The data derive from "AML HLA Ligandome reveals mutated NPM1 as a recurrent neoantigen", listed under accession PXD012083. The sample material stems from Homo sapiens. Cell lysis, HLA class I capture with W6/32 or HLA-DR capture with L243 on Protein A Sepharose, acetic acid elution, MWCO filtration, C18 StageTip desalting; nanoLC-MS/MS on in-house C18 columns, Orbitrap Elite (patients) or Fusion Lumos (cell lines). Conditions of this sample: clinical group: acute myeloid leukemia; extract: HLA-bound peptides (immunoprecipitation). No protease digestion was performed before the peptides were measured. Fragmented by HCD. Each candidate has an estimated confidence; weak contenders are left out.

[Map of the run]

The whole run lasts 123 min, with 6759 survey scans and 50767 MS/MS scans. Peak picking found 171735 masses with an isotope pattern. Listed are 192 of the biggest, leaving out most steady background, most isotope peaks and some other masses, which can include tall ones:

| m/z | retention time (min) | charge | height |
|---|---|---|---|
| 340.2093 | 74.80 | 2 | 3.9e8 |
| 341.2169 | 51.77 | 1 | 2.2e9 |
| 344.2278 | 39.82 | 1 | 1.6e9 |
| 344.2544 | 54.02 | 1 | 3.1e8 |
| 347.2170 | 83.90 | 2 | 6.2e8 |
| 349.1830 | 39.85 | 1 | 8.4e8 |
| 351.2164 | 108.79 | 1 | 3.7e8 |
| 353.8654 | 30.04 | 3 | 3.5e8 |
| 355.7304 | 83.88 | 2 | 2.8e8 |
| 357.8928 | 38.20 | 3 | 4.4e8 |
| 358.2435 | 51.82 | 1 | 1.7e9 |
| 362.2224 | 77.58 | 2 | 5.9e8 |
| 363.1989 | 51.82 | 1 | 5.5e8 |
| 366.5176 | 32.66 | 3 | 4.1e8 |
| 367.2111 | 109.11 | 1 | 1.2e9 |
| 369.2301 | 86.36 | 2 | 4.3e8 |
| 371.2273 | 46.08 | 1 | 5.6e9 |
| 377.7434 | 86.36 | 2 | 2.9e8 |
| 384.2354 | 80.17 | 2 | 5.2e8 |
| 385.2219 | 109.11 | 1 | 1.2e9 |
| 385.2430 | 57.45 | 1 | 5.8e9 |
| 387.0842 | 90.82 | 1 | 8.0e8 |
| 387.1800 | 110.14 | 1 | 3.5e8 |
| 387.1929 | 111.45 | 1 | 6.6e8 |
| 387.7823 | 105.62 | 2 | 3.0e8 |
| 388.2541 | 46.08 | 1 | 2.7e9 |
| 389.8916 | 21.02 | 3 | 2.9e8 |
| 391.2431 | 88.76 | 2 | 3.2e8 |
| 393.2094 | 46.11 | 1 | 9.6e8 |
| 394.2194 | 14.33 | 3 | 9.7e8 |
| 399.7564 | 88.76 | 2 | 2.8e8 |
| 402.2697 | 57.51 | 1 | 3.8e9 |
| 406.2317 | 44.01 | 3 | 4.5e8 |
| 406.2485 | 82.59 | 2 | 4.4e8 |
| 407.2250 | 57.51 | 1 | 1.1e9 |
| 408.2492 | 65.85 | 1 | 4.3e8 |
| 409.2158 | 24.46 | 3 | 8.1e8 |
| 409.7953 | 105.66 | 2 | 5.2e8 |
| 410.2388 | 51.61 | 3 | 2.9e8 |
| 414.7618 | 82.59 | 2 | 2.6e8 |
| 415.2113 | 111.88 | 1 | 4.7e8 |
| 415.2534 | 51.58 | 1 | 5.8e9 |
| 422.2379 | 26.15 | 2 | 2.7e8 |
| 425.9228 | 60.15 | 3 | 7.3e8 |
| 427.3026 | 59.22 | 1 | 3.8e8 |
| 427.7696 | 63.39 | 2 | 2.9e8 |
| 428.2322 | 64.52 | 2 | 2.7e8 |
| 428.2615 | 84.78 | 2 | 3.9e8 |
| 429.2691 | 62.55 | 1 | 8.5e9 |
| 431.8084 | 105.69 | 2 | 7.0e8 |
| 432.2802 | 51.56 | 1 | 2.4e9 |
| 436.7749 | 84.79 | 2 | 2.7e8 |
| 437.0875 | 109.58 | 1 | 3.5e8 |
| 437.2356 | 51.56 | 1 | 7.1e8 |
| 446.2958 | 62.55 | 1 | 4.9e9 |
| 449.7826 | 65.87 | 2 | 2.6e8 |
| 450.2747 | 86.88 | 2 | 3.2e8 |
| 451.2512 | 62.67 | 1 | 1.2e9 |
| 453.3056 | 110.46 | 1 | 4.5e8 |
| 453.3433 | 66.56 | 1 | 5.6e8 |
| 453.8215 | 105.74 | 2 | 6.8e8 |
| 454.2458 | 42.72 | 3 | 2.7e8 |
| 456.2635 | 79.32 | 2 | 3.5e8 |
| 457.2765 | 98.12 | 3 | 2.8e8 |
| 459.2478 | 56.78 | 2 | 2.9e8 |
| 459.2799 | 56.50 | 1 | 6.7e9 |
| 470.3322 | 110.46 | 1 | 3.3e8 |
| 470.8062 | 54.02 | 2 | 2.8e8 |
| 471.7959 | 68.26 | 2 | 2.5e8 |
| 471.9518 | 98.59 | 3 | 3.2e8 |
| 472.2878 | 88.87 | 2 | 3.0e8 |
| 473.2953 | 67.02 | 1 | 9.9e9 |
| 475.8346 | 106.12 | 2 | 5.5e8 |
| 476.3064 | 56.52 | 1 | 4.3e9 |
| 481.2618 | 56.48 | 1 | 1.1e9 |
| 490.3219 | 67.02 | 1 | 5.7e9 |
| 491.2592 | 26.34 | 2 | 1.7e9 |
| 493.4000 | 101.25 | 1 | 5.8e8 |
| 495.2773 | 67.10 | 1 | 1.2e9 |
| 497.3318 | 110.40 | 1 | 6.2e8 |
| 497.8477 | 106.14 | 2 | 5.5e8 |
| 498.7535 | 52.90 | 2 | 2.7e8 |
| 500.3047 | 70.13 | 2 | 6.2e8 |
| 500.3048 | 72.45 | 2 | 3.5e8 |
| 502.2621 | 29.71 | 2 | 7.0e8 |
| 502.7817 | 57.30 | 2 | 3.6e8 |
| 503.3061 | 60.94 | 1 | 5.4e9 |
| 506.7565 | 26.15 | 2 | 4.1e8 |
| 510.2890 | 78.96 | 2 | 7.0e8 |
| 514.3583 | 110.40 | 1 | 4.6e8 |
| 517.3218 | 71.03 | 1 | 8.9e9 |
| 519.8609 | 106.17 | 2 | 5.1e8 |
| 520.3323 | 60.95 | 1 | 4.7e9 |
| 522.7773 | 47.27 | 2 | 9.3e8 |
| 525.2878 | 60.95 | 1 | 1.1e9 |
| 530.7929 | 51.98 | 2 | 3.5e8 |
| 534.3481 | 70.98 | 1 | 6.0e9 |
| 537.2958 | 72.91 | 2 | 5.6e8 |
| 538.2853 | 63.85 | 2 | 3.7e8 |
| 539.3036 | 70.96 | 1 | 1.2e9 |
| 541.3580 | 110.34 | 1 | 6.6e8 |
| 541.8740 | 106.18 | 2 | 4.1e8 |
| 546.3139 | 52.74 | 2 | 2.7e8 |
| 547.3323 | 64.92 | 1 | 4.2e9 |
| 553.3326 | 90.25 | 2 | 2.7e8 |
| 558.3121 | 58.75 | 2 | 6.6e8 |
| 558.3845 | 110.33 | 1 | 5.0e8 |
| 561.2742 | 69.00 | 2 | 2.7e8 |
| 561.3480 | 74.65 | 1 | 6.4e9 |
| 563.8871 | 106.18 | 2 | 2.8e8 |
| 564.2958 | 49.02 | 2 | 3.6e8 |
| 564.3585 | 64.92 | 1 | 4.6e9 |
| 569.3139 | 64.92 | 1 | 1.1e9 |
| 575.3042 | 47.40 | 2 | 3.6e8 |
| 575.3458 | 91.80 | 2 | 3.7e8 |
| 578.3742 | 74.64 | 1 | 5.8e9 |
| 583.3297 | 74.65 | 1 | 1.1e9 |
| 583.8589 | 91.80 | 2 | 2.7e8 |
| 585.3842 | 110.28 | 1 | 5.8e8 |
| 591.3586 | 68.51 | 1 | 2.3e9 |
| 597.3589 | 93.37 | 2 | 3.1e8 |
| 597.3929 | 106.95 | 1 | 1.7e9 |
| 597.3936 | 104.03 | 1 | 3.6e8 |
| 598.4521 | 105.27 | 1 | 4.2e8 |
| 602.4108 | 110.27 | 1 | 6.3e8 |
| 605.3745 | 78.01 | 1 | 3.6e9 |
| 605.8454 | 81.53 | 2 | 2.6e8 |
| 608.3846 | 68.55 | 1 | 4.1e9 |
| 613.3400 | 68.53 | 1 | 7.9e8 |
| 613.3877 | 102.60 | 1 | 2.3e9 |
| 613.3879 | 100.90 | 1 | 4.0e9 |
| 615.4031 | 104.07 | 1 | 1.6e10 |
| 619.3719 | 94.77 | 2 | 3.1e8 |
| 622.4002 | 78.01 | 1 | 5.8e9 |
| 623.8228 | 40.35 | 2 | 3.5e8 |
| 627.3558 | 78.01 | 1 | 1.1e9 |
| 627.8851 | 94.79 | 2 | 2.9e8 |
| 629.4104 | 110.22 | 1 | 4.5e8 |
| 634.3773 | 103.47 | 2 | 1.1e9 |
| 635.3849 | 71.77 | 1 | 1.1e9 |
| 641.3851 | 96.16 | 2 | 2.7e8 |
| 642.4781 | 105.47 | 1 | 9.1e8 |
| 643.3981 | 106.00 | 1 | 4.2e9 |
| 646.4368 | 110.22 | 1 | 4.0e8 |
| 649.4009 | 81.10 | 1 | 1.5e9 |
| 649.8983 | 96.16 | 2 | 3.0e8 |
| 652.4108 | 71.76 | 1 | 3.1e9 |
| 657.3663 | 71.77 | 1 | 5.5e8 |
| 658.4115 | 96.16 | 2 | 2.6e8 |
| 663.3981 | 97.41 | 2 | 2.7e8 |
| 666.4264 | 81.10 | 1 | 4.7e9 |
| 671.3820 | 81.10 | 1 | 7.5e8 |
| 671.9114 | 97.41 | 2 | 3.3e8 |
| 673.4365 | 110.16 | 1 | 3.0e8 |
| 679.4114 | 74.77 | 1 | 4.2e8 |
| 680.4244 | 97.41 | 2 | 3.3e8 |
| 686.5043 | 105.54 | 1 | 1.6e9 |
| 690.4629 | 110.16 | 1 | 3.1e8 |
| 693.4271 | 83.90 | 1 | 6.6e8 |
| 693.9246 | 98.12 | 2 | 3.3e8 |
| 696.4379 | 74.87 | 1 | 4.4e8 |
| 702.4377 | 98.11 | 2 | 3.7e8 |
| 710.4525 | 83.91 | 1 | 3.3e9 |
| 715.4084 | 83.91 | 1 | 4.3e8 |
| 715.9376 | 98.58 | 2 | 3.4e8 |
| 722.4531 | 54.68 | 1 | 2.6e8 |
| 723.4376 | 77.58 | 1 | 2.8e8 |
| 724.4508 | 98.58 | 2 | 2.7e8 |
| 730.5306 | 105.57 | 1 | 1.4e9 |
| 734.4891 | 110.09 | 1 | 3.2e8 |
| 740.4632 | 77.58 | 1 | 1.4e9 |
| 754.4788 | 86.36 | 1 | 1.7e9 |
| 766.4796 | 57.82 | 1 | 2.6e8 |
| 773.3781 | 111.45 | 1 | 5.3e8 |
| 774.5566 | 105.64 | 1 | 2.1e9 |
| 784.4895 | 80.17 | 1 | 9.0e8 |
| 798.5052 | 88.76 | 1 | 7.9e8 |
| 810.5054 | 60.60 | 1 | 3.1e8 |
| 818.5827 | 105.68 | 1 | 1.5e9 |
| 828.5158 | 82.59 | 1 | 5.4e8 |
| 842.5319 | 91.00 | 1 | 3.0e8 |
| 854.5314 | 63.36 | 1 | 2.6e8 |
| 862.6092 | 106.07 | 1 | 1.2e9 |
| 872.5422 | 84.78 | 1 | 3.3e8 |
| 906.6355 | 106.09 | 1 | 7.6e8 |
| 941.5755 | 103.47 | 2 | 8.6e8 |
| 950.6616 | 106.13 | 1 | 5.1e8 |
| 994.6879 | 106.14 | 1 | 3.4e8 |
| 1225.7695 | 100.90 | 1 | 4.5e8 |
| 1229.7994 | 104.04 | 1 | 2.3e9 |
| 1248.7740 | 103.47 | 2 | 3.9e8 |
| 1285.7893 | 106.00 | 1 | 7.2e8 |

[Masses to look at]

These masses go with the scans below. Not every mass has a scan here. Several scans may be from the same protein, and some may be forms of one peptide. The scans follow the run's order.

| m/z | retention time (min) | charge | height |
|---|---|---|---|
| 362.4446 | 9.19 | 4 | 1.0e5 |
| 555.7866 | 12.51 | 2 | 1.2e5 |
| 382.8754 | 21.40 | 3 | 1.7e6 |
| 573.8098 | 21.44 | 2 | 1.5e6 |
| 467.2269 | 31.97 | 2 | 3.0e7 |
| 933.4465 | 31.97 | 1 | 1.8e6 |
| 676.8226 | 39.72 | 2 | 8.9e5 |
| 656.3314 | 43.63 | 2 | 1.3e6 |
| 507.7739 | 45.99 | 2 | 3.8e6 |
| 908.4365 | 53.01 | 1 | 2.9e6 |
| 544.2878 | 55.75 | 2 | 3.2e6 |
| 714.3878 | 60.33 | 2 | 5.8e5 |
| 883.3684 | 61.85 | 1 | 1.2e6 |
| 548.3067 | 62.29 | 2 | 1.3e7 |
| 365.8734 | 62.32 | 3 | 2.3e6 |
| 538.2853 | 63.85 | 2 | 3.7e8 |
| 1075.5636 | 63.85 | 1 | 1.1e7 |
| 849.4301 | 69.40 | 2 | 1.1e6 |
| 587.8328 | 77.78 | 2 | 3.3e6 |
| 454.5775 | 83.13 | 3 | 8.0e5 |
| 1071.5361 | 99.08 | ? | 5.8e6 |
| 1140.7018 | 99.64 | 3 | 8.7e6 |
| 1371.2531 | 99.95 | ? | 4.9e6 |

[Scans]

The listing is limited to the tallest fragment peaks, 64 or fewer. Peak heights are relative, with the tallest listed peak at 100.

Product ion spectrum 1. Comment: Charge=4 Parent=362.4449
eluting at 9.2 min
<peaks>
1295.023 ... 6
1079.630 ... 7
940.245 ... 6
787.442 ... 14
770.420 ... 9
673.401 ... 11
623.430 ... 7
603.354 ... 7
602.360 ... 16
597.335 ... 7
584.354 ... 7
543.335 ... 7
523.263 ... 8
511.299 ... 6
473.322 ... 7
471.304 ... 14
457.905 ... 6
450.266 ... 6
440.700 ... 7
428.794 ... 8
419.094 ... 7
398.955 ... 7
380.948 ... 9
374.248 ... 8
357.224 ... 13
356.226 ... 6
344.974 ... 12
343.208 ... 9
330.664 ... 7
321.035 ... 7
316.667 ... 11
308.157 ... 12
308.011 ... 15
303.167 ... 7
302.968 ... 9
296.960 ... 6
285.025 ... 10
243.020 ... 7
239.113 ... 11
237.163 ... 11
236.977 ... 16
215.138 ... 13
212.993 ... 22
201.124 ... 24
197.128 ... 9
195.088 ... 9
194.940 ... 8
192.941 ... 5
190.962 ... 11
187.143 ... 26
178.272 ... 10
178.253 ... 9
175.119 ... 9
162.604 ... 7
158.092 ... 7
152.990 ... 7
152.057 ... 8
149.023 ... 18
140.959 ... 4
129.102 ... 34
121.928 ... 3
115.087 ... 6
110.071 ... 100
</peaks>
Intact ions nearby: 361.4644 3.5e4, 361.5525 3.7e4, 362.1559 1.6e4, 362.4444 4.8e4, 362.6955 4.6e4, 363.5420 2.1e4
Fragment matches:
374.248 y3 +RKA
473.322 y4 +V
237.163 y4^2
602.360 y5 +E
673.401 y6 +A
787.442 y7 +N
239.113 b2 +HT
523.263 b5 +ING
330.664 b6^2 +H
201.124 y2-NH3
357.224 y3-NH3
584.354 y5-H2O
770.420 y7-NH3
110.071 imm. H
Top hit: HTINGHNAEVRKA
Estimated probability: 99%
From: Heterogeneous nuclear ribonucleoproteins A2/B1 (HNRNPA2B1, P22626)

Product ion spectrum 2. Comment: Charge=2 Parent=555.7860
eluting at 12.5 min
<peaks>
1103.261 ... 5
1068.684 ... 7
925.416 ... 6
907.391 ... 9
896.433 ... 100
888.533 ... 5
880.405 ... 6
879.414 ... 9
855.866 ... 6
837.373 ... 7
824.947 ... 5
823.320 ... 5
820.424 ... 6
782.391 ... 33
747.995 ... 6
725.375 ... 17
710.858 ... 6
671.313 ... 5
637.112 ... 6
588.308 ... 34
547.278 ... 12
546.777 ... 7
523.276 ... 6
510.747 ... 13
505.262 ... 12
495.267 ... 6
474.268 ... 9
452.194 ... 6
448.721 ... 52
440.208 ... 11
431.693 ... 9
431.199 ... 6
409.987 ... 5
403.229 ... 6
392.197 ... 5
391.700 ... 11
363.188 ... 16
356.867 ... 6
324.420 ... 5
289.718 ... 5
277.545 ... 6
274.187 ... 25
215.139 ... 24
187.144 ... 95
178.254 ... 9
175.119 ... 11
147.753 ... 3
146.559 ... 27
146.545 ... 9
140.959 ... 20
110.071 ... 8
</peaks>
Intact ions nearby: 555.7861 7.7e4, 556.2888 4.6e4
Fragment matches:
175.119 y1 +R
274.187 y2 +V
403.229 y3 +E
474.268 y4 +A
588.308 y5 +N
725.375 y6 +H
363.188 y6^2
782.391 y7 +G
391.700 y7^2
896.433 y8 +N
448.721 y8^2
505.262 y9^2 +I
215.139 b2 +TI
879.414 y8-NH3
440.208 y8-NH3^2
187.144 a2
546.777 parent-H2O^2
547.278 parent-NH3^2
110.071 imm. H
Top hit: TINGHNAEVR
Estimated probability: 99%
From: Heterogeneous nuclear ribonucleoproteins A2/B1 (HNRNPA2B1, P22626)

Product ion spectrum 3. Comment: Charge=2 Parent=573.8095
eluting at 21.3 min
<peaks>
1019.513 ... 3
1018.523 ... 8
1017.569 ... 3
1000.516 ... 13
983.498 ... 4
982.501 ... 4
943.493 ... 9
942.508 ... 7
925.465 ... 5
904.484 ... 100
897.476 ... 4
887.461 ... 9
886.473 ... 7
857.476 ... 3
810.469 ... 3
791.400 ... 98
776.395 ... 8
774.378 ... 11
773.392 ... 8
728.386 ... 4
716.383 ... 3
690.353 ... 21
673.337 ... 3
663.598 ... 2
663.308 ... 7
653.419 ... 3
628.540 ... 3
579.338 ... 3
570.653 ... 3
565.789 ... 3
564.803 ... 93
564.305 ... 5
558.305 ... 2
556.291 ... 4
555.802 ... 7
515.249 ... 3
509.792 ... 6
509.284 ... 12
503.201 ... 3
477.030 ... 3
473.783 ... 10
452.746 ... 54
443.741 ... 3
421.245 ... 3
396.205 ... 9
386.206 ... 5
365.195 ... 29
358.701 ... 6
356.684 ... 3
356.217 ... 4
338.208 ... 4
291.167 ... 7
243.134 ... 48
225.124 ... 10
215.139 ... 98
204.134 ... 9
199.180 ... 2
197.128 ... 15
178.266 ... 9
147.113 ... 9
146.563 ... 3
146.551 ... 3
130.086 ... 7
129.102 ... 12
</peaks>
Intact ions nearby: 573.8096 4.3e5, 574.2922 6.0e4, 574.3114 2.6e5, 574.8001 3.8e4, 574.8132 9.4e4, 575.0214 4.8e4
Fragment matches:
147.113 y1 +K
204.134 y2 +G
291.167 y3 +S
690.353 y6 +DRQ
791.400 y7 +T
396.205 y7^2
904.484 y8 +I
452.746 y8^2
1017.569 y9 +I
509.284 y9^2
243.134 b2 +EI
356.217 b3 +I
728.386 b6 +TDR
943.493 b8 +QS
1000.516 b9 +G
129.102 y1-H2O
130.086 y1-NH3
558.305 y5-NH3
773.392 y7-H2O
774.378 y7-NH3
886.473 y8-H2O
887.461 y8-NH3
443.741 y8-H2O^2
225.124 b2-H2O
338.208 b3-H2O
925.465 b8-H2O
982.501 b9-H2O
215.139 a2
564.803 parent-H2O^2
983.498 b9-H2O iso1
Top hit: EIITDRQSGK
Estimated probability: 99%
From: Heterogeneous nuclear ribonucleoproteins A2/B1 (HNRNPA2B1, P22626)

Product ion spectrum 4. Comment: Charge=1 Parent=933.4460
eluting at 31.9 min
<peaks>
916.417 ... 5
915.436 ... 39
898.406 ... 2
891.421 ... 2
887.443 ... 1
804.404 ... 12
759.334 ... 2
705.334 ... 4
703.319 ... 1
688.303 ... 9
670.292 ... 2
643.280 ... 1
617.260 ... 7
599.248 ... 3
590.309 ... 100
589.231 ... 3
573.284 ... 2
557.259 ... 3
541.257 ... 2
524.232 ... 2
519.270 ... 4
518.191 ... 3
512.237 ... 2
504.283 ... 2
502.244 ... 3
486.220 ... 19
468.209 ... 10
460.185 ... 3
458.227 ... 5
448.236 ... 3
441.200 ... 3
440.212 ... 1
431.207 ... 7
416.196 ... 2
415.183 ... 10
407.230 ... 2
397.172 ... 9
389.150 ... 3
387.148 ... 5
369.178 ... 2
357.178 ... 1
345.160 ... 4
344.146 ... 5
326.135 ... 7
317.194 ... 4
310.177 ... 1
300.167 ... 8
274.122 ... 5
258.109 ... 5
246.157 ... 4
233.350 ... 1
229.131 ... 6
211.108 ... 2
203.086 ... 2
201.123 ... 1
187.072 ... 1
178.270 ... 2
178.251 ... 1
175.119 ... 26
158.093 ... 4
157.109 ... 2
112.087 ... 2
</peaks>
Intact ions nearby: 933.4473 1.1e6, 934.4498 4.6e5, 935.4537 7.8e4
Fragment matches:
175.119 y1 +R
246.157 y2 +A
317.194 y3 +A
448.236 y4 +M
519.270 y5 +A
590.309 y6 +A
705.334 y7 +D
804.404 y8 +V
344.146 b3 +EVD
415.183 b4 +A
486.220 b5 +A
617.260 b6 +M
688.303 b7 +A
759.334 b8 +A
157.109 y1-H2O
431.207 y4-NH3
502.244 y5-NH3
573.284 y6-NH3
397.172 b4-H2O
468.209 b5-H2O
599.248 b6-H2O
670.292 b7-H2O
201.123 a2
458.227 a5
915.436 parent-H2O
916.417 parent-NH3
187.072 DA internal
203.086 AM internal
258.109 DAA internal
274.122 AAM internal
345.160 AAMA internal
357.178 VDAA internal
389.150 DAAM internal
112.087 imm. R-NH3
Top hit: EVDAAMAAR
Estimated probability: 99%
From: Heterogeneous nuclear ribonucleoproteins A2/B1 (HNRNPA2B1, P22626)

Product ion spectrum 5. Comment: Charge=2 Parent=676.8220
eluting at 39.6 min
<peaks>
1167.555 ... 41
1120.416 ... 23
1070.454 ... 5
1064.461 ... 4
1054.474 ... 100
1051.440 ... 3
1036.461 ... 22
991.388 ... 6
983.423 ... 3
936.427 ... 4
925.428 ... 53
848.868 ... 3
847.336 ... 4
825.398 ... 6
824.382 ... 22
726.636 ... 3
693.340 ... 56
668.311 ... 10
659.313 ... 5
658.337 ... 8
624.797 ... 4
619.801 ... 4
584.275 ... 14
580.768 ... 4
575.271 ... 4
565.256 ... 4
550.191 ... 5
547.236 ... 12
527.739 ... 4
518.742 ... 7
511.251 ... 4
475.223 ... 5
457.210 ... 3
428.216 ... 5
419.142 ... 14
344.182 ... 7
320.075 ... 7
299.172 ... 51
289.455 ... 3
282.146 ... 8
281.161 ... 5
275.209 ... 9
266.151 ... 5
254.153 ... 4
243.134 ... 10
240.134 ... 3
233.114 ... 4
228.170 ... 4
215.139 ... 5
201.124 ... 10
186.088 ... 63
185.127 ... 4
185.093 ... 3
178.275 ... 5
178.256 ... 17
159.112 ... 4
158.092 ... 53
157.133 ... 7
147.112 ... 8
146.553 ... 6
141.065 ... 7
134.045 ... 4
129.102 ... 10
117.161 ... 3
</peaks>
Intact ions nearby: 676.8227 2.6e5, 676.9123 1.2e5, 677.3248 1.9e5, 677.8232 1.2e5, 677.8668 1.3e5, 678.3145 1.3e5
Fragment matches: none
Top hit: not identified

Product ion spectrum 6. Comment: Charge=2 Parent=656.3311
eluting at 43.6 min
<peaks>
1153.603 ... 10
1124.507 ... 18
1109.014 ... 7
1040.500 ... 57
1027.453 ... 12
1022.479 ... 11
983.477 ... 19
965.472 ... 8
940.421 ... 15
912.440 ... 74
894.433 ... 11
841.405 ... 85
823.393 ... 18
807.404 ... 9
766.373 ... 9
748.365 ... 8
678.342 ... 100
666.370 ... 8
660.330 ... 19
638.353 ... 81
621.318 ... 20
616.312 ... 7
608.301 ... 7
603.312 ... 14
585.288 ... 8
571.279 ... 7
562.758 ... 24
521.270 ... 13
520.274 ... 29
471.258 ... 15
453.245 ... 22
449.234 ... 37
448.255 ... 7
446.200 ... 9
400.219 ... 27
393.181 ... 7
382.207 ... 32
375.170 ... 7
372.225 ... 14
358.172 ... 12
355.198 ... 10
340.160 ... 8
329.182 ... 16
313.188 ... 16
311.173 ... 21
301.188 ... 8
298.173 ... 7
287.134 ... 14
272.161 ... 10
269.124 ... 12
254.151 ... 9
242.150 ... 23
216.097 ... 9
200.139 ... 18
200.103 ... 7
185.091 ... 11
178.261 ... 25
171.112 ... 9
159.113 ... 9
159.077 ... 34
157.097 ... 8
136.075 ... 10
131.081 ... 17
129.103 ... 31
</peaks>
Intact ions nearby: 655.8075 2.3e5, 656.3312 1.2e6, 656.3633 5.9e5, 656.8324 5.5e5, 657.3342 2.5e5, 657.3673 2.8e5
Fragment matches:
449.234 y5
520.274 y6 +A
621.318 y7 +T
678.342 y8 +G
841.405 y9 +Y
912.440 y10 +A
983.477 y11 +A
1040.500 y12 +G
159.077 b2 +SA
272.161 b3 +L
329.182 b4 +G
400.219 b5 +A
471.258 b6 +A
216.097 y3-H2O
603.312 y7-H2O
660.330 y8-H2O
823.393 y9-H2O
894.433 y10-H2O
965.472 y11-H2O
1022.479 y12-H2O
254.151 b3-H2O
311.173 b4-H2O
382.207 b5-H2O
453.245 b6-H2O
616.312 b7-H2O
131.081 a2
301.188 a4
372.225 a5
171.112 LG internal
200.103 GAA internal
200.139 AK internal
242.150 ALG internal
313.188 ALGA internal
136.075 imm. Y
Top hit: SALGAAYGTAKSGTG
Estimated probability: 99%
From: V-type proton ATPase 16 kDa proteolipid subunit c (ATP6V0C, P27449)

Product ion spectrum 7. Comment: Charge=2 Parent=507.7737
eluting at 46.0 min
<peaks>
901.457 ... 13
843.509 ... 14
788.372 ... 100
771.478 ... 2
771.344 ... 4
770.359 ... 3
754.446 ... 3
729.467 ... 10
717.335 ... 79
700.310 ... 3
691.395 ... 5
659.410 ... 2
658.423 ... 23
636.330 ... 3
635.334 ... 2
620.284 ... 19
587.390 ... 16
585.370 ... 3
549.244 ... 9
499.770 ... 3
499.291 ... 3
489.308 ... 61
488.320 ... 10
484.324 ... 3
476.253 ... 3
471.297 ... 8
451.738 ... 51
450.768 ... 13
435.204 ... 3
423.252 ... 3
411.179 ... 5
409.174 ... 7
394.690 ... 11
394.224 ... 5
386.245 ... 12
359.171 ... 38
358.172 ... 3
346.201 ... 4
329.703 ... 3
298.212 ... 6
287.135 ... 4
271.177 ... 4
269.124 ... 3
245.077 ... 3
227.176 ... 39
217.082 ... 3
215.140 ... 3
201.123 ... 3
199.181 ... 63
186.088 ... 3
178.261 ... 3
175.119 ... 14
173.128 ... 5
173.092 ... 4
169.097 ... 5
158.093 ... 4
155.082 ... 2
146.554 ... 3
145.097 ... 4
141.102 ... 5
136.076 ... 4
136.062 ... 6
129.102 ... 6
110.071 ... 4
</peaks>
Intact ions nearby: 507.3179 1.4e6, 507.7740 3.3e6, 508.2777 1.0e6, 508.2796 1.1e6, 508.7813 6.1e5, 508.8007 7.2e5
Fragment matches:
175.119 y1 +R
435.204 y3 +ME
549.244 y4 +N
620.284 y5 +A
717.335 y6 +P
359.171 y6^2
788.372 y7 +A
394.690 y7^2
901.457 y8 +I
227.176 b2 +II
298.212 b3 +A
158.093 y1-NH3
287.135 y2-NH3
700.310 y6-NH3
770.359 y7-H2O
771.344 y7-NH3
199.181 a2
141.102 AP-CO internal
169.097 AP internal
186.088 AN internal
Top hit: IIAPANMER
Estimated probability: 99%
From: Abl interactor 1 (ABI1, Q8IZP0)

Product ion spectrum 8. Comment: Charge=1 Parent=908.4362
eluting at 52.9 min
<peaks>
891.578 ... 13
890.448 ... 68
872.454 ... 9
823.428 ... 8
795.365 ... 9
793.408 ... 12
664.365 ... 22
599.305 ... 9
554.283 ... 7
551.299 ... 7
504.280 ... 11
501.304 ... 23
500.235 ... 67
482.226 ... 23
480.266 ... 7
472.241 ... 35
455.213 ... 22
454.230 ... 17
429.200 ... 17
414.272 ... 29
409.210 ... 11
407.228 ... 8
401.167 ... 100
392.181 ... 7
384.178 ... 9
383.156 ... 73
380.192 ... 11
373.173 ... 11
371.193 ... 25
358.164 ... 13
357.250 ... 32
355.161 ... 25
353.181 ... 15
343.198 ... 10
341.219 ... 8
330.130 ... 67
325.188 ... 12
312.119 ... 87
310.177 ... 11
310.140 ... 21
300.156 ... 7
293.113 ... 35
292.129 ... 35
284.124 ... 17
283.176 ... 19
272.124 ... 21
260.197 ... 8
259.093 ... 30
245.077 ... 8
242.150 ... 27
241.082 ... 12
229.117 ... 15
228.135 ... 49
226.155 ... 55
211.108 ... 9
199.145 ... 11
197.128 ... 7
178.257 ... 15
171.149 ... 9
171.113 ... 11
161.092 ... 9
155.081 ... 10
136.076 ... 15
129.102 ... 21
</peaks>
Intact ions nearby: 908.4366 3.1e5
Fragment matches:
310.140 y2 +QY
409.210 y3 +V
259.093 b2 +EE
330.130 b3 +A
401.167 b4 +A
500.235 b5 +V
599.305 b6 +V
292.129 y2-H2O
383.156 b4-H2O
482.226 b5-H2O
373.173 a4
472.241 a5
242.150 AAV internal
272.124 EAA internal
341.219 AAVV internal
371.193 EAAV internal
136.076 imm. Y
Top hit: EEAAVVQY
Estimated probability: 98%
From: Abl interactor 1 (ABI1, Q8IZP0)

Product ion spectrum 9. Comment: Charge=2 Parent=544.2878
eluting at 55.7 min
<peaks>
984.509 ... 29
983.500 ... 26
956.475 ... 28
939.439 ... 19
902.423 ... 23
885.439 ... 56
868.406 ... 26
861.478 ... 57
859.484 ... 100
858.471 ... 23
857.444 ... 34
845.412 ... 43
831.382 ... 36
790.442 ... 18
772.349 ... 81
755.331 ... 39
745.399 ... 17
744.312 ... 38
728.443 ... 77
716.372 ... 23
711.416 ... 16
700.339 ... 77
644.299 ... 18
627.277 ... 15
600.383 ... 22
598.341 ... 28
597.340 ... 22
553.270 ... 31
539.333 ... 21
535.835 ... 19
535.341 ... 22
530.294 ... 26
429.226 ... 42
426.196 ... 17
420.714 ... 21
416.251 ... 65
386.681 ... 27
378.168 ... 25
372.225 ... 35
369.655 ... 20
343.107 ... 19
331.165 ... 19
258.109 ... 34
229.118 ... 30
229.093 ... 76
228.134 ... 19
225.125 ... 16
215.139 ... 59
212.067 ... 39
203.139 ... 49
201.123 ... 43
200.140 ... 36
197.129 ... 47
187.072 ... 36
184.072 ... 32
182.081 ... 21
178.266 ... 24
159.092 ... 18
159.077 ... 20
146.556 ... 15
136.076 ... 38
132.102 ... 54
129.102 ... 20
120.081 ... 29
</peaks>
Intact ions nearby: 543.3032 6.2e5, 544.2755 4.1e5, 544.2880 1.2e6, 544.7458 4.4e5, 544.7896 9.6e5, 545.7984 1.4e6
Fragment matches:
132.102 y1 +L
203.139 y2 +A
600.383 y5 +RQL
728.443 y6 +Q
859.484 y7 +M
229.093 b2 +NN
644.299 b5 +MQR
772.349 b6 +Q
386.681 b6^2
885.439 b7 +L
956.475 b8 +A
711.416 y6-NH3
212.067 b2-NH3
343.107 b3-NH3
755.331 b6-NH3
378.168 b6-NH3^2
868.406 b7-NH3
857.444 a7
Top hit: NNMQRQLAL
Estimated probability: 99%
From: Importin-5 (IPO5, O00410)
Further peaks fit a co-eluting peptide: DAAMFYTNR/2 at m/z 544.75, with b2 187.072, b3 258.109, y4 553.270, y5 700.339, y6 831.382, y7 902.423

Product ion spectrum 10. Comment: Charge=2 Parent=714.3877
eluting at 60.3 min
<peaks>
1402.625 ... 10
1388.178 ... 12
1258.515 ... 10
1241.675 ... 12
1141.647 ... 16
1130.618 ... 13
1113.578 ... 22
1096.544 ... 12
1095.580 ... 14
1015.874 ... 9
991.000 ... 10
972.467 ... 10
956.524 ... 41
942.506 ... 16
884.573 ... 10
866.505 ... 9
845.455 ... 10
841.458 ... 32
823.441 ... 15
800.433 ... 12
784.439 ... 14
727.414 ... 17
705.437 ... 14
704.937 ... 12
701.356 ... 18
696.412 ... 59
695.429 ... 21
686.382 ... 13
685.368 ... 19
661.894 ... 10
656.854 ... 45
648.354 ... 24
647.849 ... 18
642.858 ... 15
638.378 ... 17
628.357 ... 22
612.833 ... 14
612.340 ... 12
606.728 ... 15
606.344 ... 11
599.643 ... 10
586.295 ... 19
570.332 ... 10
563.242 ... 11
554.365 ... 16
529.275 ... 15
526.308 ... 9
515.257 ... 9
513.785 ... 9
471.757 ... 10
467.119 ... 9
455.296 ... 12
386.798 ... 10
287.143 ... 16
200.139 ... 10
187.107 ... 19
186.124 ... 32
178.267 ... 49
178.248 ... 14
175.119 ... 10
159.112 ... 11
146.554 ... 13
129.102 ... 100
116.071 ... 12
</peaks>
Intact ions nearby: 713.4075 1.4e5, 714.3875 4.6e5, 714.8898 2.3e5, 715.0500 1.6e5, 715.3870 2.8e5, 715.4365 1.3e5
Fragment matches:
116.071 y1 +P
187.107 y2 +A
701.356 y9
800.433 y10 +V
956.524 y12 +GV
1141.647 y14 +GK
287.143 b2 +(+42.01)-ML
529.275 b5 +GKG
628.357 b6 +V
727.414 b7 +V
784.439 b8 +G
841.458 b9 +G
1113.578 b13
1241.675 b14 +K
656.854 b15^2 +A
823.441 b9-H2O
1095.580 b13-H2O
1096.544 b13-NH3
612.340 b14-H2O^2
612.833 b14-NH3^2
647.849 b15-H2O^2
648.354 b15-NH3^2
Top hit: (+42.01)-MLGKGVVGGGGGTKAP
Estimated probability: 99%
From: Myotubularin-related protein 12 (MTMR12, Q9C0I1)

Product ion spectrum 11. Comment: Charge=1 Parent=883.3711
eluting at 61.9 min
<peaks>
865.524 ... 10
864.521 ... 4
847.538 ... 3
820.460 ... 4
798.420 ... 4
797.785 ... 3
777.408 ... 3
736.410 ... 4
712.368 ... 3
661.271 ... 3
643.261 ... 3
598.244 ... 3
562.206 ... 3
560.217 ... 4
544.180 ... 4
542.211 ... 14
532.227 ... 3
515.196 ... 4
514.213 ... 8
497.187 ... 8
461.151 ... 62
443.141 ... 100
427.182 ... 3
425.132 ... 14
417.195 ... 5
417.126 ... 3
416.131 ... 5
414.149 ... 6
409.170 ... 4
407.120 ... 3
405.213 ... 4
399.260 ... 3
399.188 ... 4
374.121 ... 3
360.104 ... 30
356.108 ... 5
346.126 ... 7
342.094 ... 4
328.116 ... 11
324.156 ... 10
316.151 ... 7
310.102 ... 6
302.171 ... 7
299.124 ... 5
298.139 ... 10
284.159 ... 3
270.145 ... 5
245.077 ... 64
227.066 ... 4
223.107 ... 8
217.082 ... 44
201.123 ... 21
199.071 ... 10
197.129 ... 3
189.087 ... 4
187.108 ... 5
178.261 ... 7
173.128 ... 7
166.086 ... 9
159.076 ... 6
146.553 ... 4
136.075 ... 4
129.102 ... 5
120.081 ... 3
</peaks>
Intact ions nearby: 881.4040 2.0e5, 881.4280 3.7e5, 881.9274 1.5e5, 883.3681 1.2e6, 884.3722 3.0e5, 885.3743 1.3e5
Fragment matches:
166.086 y1 +F
223.107 y2 +G
324.156 y3 +T
245.077 b2 +DE
360.104 b3 +D
461.151 b4 +T
560.217 b5 +V
661.271 b6 +T
405.213 y4-H2O
443.141 b4-H2O
542.211 b5-H2O
643.261 b6-H2O
217.082 a2
532.227 a5
159.076 TG internal
173.128 TV-CO internal
201.123 TV internal
284.159 TVT-H2O internal
298.139 DTV-H2O internal
302.171 TVT internal
316.151 DTV internal
328.116 EDT-H2O internal
346.126 EDT internal
417.195 DTVT internal
120.081 imm. F
Top hit: DEDTVTGF
Estimated probability: 99%
From: V-type proton ATPase subunit F (ATP6V1F, Q16864)

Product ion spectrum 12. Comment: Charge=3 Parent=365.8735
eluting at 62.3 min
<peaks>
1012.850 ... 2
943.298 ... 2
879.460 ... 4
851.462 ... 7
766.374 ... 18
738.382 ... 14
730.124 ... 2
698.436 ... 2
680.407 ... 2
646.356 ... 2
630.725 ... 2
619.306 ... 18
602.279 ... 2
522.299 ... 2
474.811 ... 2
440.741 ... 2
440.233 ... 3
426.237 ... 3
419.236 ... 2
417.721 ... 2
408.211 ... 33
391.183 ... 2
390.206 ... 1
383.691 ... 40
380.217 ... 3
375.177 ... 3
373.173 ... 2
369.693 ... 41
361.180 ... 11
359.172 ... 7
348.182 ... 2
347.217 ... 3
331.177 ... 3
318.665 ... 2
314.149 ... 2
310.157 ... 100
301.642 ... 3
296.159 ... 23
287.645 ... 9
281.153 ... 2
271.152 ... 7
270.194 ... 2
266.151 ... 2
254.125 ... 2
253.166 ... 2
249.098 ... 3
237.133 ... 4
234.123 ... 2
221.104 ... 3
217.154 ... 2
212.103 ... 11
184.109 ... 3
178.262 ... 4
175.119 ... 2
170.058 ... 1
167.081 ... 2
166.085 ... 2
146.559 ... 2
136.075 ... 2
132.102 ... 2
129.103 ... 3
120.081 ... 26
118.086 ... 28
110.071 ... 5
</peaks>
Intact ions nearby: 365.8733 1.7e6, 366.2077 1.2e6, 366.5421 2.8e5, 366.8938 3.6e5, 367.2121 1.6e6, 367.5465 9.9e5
Fragment matches:
118.086 y1 +V
217.154 y2 +V
271.152 b2 +NR
408.211 b3 +H
619.306 b5 +PN
310.157 b5^2
766.374 b6 +F
383.691 b6^2
879.460 b7 +L
440.233 b7^2
254.125 b2-NH3
391.183 b3-NH3
602.279 b5-NH3
301.642 b5-NH3^2
375.177 b6-NH3^2
380.217 a3
738.382 a6
851.462 a7
184.109 PN-CO internal
212.103 PN internal
359.172 PNF internal
110.071 imm. H
120.081 imm. F
Top hit: NRHPNFLVV
Estimated probability: 99%
From: V-type proton ATPase subunit F (ATP6V1F, Q16864)

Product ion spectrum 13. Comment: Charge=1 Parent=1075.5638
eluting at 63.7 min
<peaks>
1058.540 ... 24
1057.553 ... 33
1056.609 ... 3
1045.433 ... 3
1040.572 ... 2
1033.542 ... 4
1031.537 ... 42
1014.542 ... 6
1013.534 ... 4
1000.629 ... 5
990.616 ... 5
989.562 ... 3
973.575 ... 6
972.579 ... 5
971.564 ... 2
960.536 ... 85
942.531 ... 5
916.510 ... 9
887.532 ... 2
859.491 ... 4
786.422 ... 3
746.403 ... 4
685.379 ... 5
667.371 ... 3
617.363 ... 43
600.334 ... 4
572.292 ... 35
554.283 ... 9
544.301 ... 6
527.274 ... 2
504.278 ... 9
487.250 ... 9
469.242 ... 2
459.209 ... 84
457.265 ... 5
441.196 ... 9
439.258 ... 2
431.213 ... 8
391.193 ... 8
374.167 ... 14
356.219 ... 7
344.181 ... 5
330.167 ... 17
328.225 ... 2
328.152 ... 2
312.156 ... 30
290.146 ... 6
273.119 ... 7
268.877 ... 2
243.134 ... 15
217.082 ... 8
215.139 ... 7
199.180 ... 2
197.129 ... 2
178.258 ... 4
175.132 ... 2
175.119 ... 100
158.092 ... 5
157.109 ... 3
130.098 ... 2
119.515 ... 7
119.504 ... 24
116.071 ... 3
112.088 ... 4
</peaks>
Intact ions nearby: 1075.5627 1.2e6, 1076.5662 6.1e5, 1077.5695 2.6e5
Fragment matches:
175.119 y1 +R
290.146 y2 +D
391.193 y3 +T
504.278 y4 +I
617.363 y5 +I
746.403 y6 +E
859.491 y7 +I
960.536 y8 +T
217.082 b2 +DT
330.167 b3 +I
459.209 b4 +E
572.292 b5 +I
685.379 b6 +I
786.422 b7 +T
157.109 y1-H2O
487.250 y4-NH3
600.334 y5-NH3
942.531 y8-H2O
441.196 b4-H2O
554.283 b5-H2O
667.371 b6-H2O
431.213 a4
544.301 a5
1057.553 parent-H2O
1058.540 parent-NH3
197.129 TI-H2O internal
215.139 TI internal
243.134 IE internal
328.225 IIT internal
344.181 TIE internal
356.219 IEI internal
457.265 TIEI internal
112.088 imm. R-NH3
Top hit: DTIEIITDR
Estimated probability: 99%
From: Heterogeneous nuclear ribonucleoproteins A2/B1 (HNRNPA2B1, P22626)

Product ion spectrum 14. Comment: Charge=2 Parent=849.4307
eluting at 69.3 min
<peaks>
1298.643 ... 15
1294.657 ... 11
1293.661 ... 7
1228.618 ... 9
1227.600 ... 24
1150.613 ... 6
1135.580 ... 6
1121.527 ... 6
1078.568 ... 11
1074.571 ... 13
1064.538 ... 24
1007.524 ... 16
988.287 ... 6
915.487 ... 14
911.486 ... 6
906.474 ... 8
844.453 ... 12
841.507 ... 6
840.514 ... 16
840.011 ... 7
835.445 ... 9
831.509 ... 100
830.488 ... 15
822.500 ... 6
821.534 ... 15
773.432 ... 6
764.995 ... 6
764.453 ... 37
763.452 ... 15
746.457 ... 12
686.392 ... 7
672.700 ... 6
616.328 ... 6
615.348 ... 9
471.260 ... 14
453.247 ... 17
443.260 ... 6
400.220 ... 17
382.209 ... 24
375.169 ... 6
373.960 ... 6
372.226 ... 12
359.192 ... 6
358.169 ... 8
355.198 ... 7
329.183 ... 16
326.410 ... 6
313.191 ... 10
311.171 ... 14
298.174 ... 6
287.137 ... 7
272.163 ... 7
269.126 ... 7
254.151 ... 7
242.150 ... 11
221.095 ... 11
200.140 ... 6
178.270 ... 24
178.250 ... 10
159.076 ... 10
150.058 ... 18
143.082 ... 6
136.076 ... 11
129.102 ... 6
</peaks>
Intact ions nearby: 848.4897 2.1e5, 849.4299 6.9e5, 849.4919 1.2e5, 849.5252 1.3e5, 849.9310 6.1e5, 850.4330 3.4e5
Against scan 6, this peptide measures about 386.20 Da heavier. The peaks in common include that scan's b2, b3, b4, b5 and b6. Moved by the same mass: scan 6's y5 to 835.445 (y9 here), y6 to 906.474 (y10 here), y7 to 1007.524 (y11 here), y8 to 1064.538 (y12 here), y9 to 1227.600 (y13 here).
Fragment matches:
150.058 y1 +M
221.095 y2 +A
835.445 y9
906.474 y10 +A
1007.524 y11 +T
1064.538 y12 +G
1227.600 y13 +Y
1298.643 y14 +A
159.076 b2 +SA
272.163 b3 +L
329.183 b4 +G
400.220 b5 +A
471.260 b6 +A
1078.568 b12
1135.580 b13 +G
1293.661 b15 +TG
254.151 b3-H2O
311.171 b4-H2O
382.209 b5-H2O
453.247 b6-H2O
372.226 a5
443.260 a6
242.150 ALG internal
136.076 imm. Y
Top hit: SALGAAYGTAKSGTGIAAM
Estimated probability: 99%
From: V-type proton ATPase 16 kDa proteolipid subunit c (ATP6V0C, P27449)

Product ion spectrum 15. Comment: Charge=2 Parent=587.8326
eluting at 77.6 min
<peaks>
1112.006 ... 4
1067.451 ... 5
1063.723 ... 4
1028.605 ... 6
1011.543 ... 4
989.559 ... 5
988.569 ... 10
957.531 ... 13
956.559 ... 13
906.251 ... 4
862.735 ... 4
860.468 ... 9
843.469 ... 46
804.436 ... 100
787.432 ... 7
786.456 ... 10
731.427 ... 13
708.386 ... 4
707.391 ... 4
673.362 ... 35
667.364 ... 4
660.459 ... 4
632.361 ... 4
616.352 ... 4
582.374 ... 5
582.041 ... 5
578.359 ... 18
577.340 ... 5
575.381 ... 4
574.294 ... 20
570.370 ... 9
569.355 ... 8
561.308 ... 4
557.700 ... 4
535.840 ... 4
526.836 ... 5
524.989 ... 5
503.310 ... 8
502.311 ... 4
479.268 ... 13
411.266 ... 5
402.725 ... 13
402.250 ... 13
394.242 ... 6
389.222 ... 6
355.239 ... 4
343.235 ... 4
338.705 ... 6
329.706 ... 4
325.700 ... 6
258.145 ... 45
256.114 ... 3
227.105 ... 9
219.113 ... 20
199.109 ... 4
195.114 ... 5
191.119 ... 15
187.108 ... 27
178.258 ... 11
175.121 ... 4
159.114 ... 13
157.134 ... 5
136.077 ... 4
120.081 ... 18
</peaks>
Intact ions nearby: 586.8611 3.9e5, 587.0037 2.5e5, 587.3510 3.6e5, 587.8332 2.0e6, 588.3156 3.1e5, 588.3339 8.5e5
Fragment matches:
175.121 y1 +R
402.250 y4 +AGV
574.294 y6 +GD
673.362 y7 +V
786.456 y8 +I
843.469 y9 +G
956.559 y10 +I
219.113 b2 +FA
389.222 b4 +IG
502.311 b5 +I
191.119 a2
355.239 AIGI internal
120.081 imm. F
Top hit: FAIGIVGDAGVR
Estimated probability: 99%
From: V-type proton ATPase 16 kDa proteolipid subunit c (ATP6V0C, P27449)

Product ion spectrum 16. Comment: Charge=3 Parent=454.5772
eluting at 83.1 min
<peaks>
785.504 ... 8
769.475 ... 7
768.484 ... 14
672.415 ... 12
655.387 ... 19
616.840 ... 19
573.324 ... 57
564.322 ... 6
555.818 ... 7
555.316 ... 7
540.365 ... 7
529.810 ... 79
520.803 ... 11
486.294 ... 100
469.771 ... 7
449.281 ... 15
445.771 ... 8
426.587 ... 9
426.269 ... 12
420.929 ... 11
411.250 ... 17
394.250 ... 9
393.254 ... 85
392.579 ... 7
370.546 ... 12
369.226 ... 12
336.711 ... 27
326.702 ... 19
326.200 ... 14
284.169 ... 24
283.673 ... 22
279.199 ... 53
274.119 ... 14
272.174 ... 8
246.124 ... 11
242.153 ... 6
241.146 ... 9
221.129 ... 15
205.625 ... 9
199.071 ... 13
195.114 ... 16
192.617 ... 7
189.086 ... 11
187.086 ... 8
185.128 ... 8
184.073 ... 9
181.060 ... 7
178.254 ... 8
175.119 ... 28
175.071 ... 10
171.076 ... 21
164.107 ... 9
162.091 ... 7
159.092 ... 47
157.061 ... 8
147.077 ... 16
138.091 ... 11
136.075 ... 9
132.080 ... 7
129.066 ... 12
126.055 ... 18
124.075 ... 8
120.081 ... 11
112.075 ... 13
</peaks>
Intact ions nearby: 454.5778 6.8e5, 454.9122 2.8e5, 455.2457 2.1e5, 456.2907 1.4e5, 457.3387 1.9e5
Fragment matches:
175.119 y1 +R
279.199 y4^2 +IIR
672.415 y5 +D
336.711 y5^2
785.504 y6 +L
393.254 y6^2
486.294 y7^2 +W
529.810 y8^2 +S
573.324 y9^2 +S
616.840 y10^2 +S
540.365 y4-NH3
655.387 y5-NH3
520.803 y8-H2O^2
564.322 y9-H2O^2
199.071 b2-H2O
189.086 a2
147.077 SS-CO internal
157.061 SS-H2O internal
175.071 SS internal
246.124 SW-CO internal
274.119 SW internal
159.092 imm. W
Top hit: ESSSWLDIIRR
Estimated probability: 99%
From: Myotubularin-related protein 12 (MTMR12, Q9C0I1)

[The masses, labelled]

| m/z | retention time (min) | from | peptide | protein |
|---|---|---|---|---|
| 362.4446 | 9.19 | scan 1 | HTINGHNAEVRKA | HNRNPA2B1 |
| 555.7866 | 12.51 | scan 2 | TINGHNAEVR | HNRNPA2B1 |
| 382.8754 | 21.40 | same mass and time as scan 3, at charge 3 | EIITDRQSGK | HNRNPA2B1 |
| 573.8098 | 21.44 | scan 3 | EIITDRQSGK | HNRNPA2B1 |
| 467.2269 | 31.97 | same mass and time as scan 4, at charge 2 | EVDAAMAAR | HNRNPA2B1 |
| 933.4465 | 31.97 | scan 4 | EVDAAMAAR | HNRNPA2B1 |
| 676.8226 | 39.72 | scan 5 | no label | - |
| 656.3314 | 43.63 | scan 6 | SALGAAYGTAKSGTG | ATP6V0C |
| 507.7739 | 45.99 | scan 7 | IIAPANMER | ABI1 |
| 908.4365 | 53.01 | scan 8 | EEAAVVQY | ABI1 |
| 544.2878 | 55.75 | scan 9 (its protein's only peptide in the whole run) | NNMQRQLAL | IPO5 (rests on one peptide) |
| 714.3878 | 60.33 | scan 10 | (+42.01)-MLGKGVVGGGGGTKAP | MTMR12 |
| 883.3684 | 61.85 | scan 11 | DEDTVTGF | ATP6V1F |
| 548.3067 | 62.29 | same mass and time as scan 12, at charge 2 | NRHPNFLVV | ATP6V1F |
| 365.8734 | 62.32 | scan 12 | NRHPNFLVV | ATP6V1F |
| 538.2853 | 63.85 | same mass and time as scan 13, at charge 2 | DTIEIITDR | HNRNPA2B1 |
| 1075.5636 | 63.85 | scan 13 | DTIEIITDR | HNRNPA2B1 |
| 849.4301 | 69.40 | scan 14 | SALGAAYGTAKSGTGIAAM | ATP6V0C |
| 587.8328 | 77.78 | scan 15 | FAIGIVGDAGVR | ATP6V0C |
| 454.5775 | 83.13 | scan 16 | ESSSWLDIIRR | MTMR12 |
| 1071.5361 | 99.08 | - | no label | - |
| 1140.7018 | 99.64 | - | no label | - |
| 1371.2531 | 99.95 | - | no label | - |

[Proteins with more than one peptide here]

- Scans 1, 2, 3, 4 and 13: 5 peptides of Heterogeneous nuclear ribonucleoproteins A2/B1 (HNRNPA2B1, P22626). These scans cover residues 74-82, 139-151 and 175-187 of its 353 residues.
- Scans 6, 14 and 15: 3 peptides of V-type proton ATPase 16 kDa proteolipid subunit c (ATP6V0C, P27449). These scans cover residues 26-44 and 108-119 of its 155 residues.
- Scans 7 and 8: 2 peptides of Abl interactor 1 (ABI1, Q8IZP0). These scans cover residues 124-132 and 424-431 of its 508 residues.
- Scans 10 and 16: 2 peptides of Myotubularin-related protein 12 (MTMR12, Q9C0I1). These scans cover residues 1-16 and 358-368 of its 747 residues.
- Scans 11 and 12: 2 peptides of V-type proton ATPase subunit F (ATP6V1F, Q16864). These scans cover residues 13-20 and 31-39 of its 119 residues.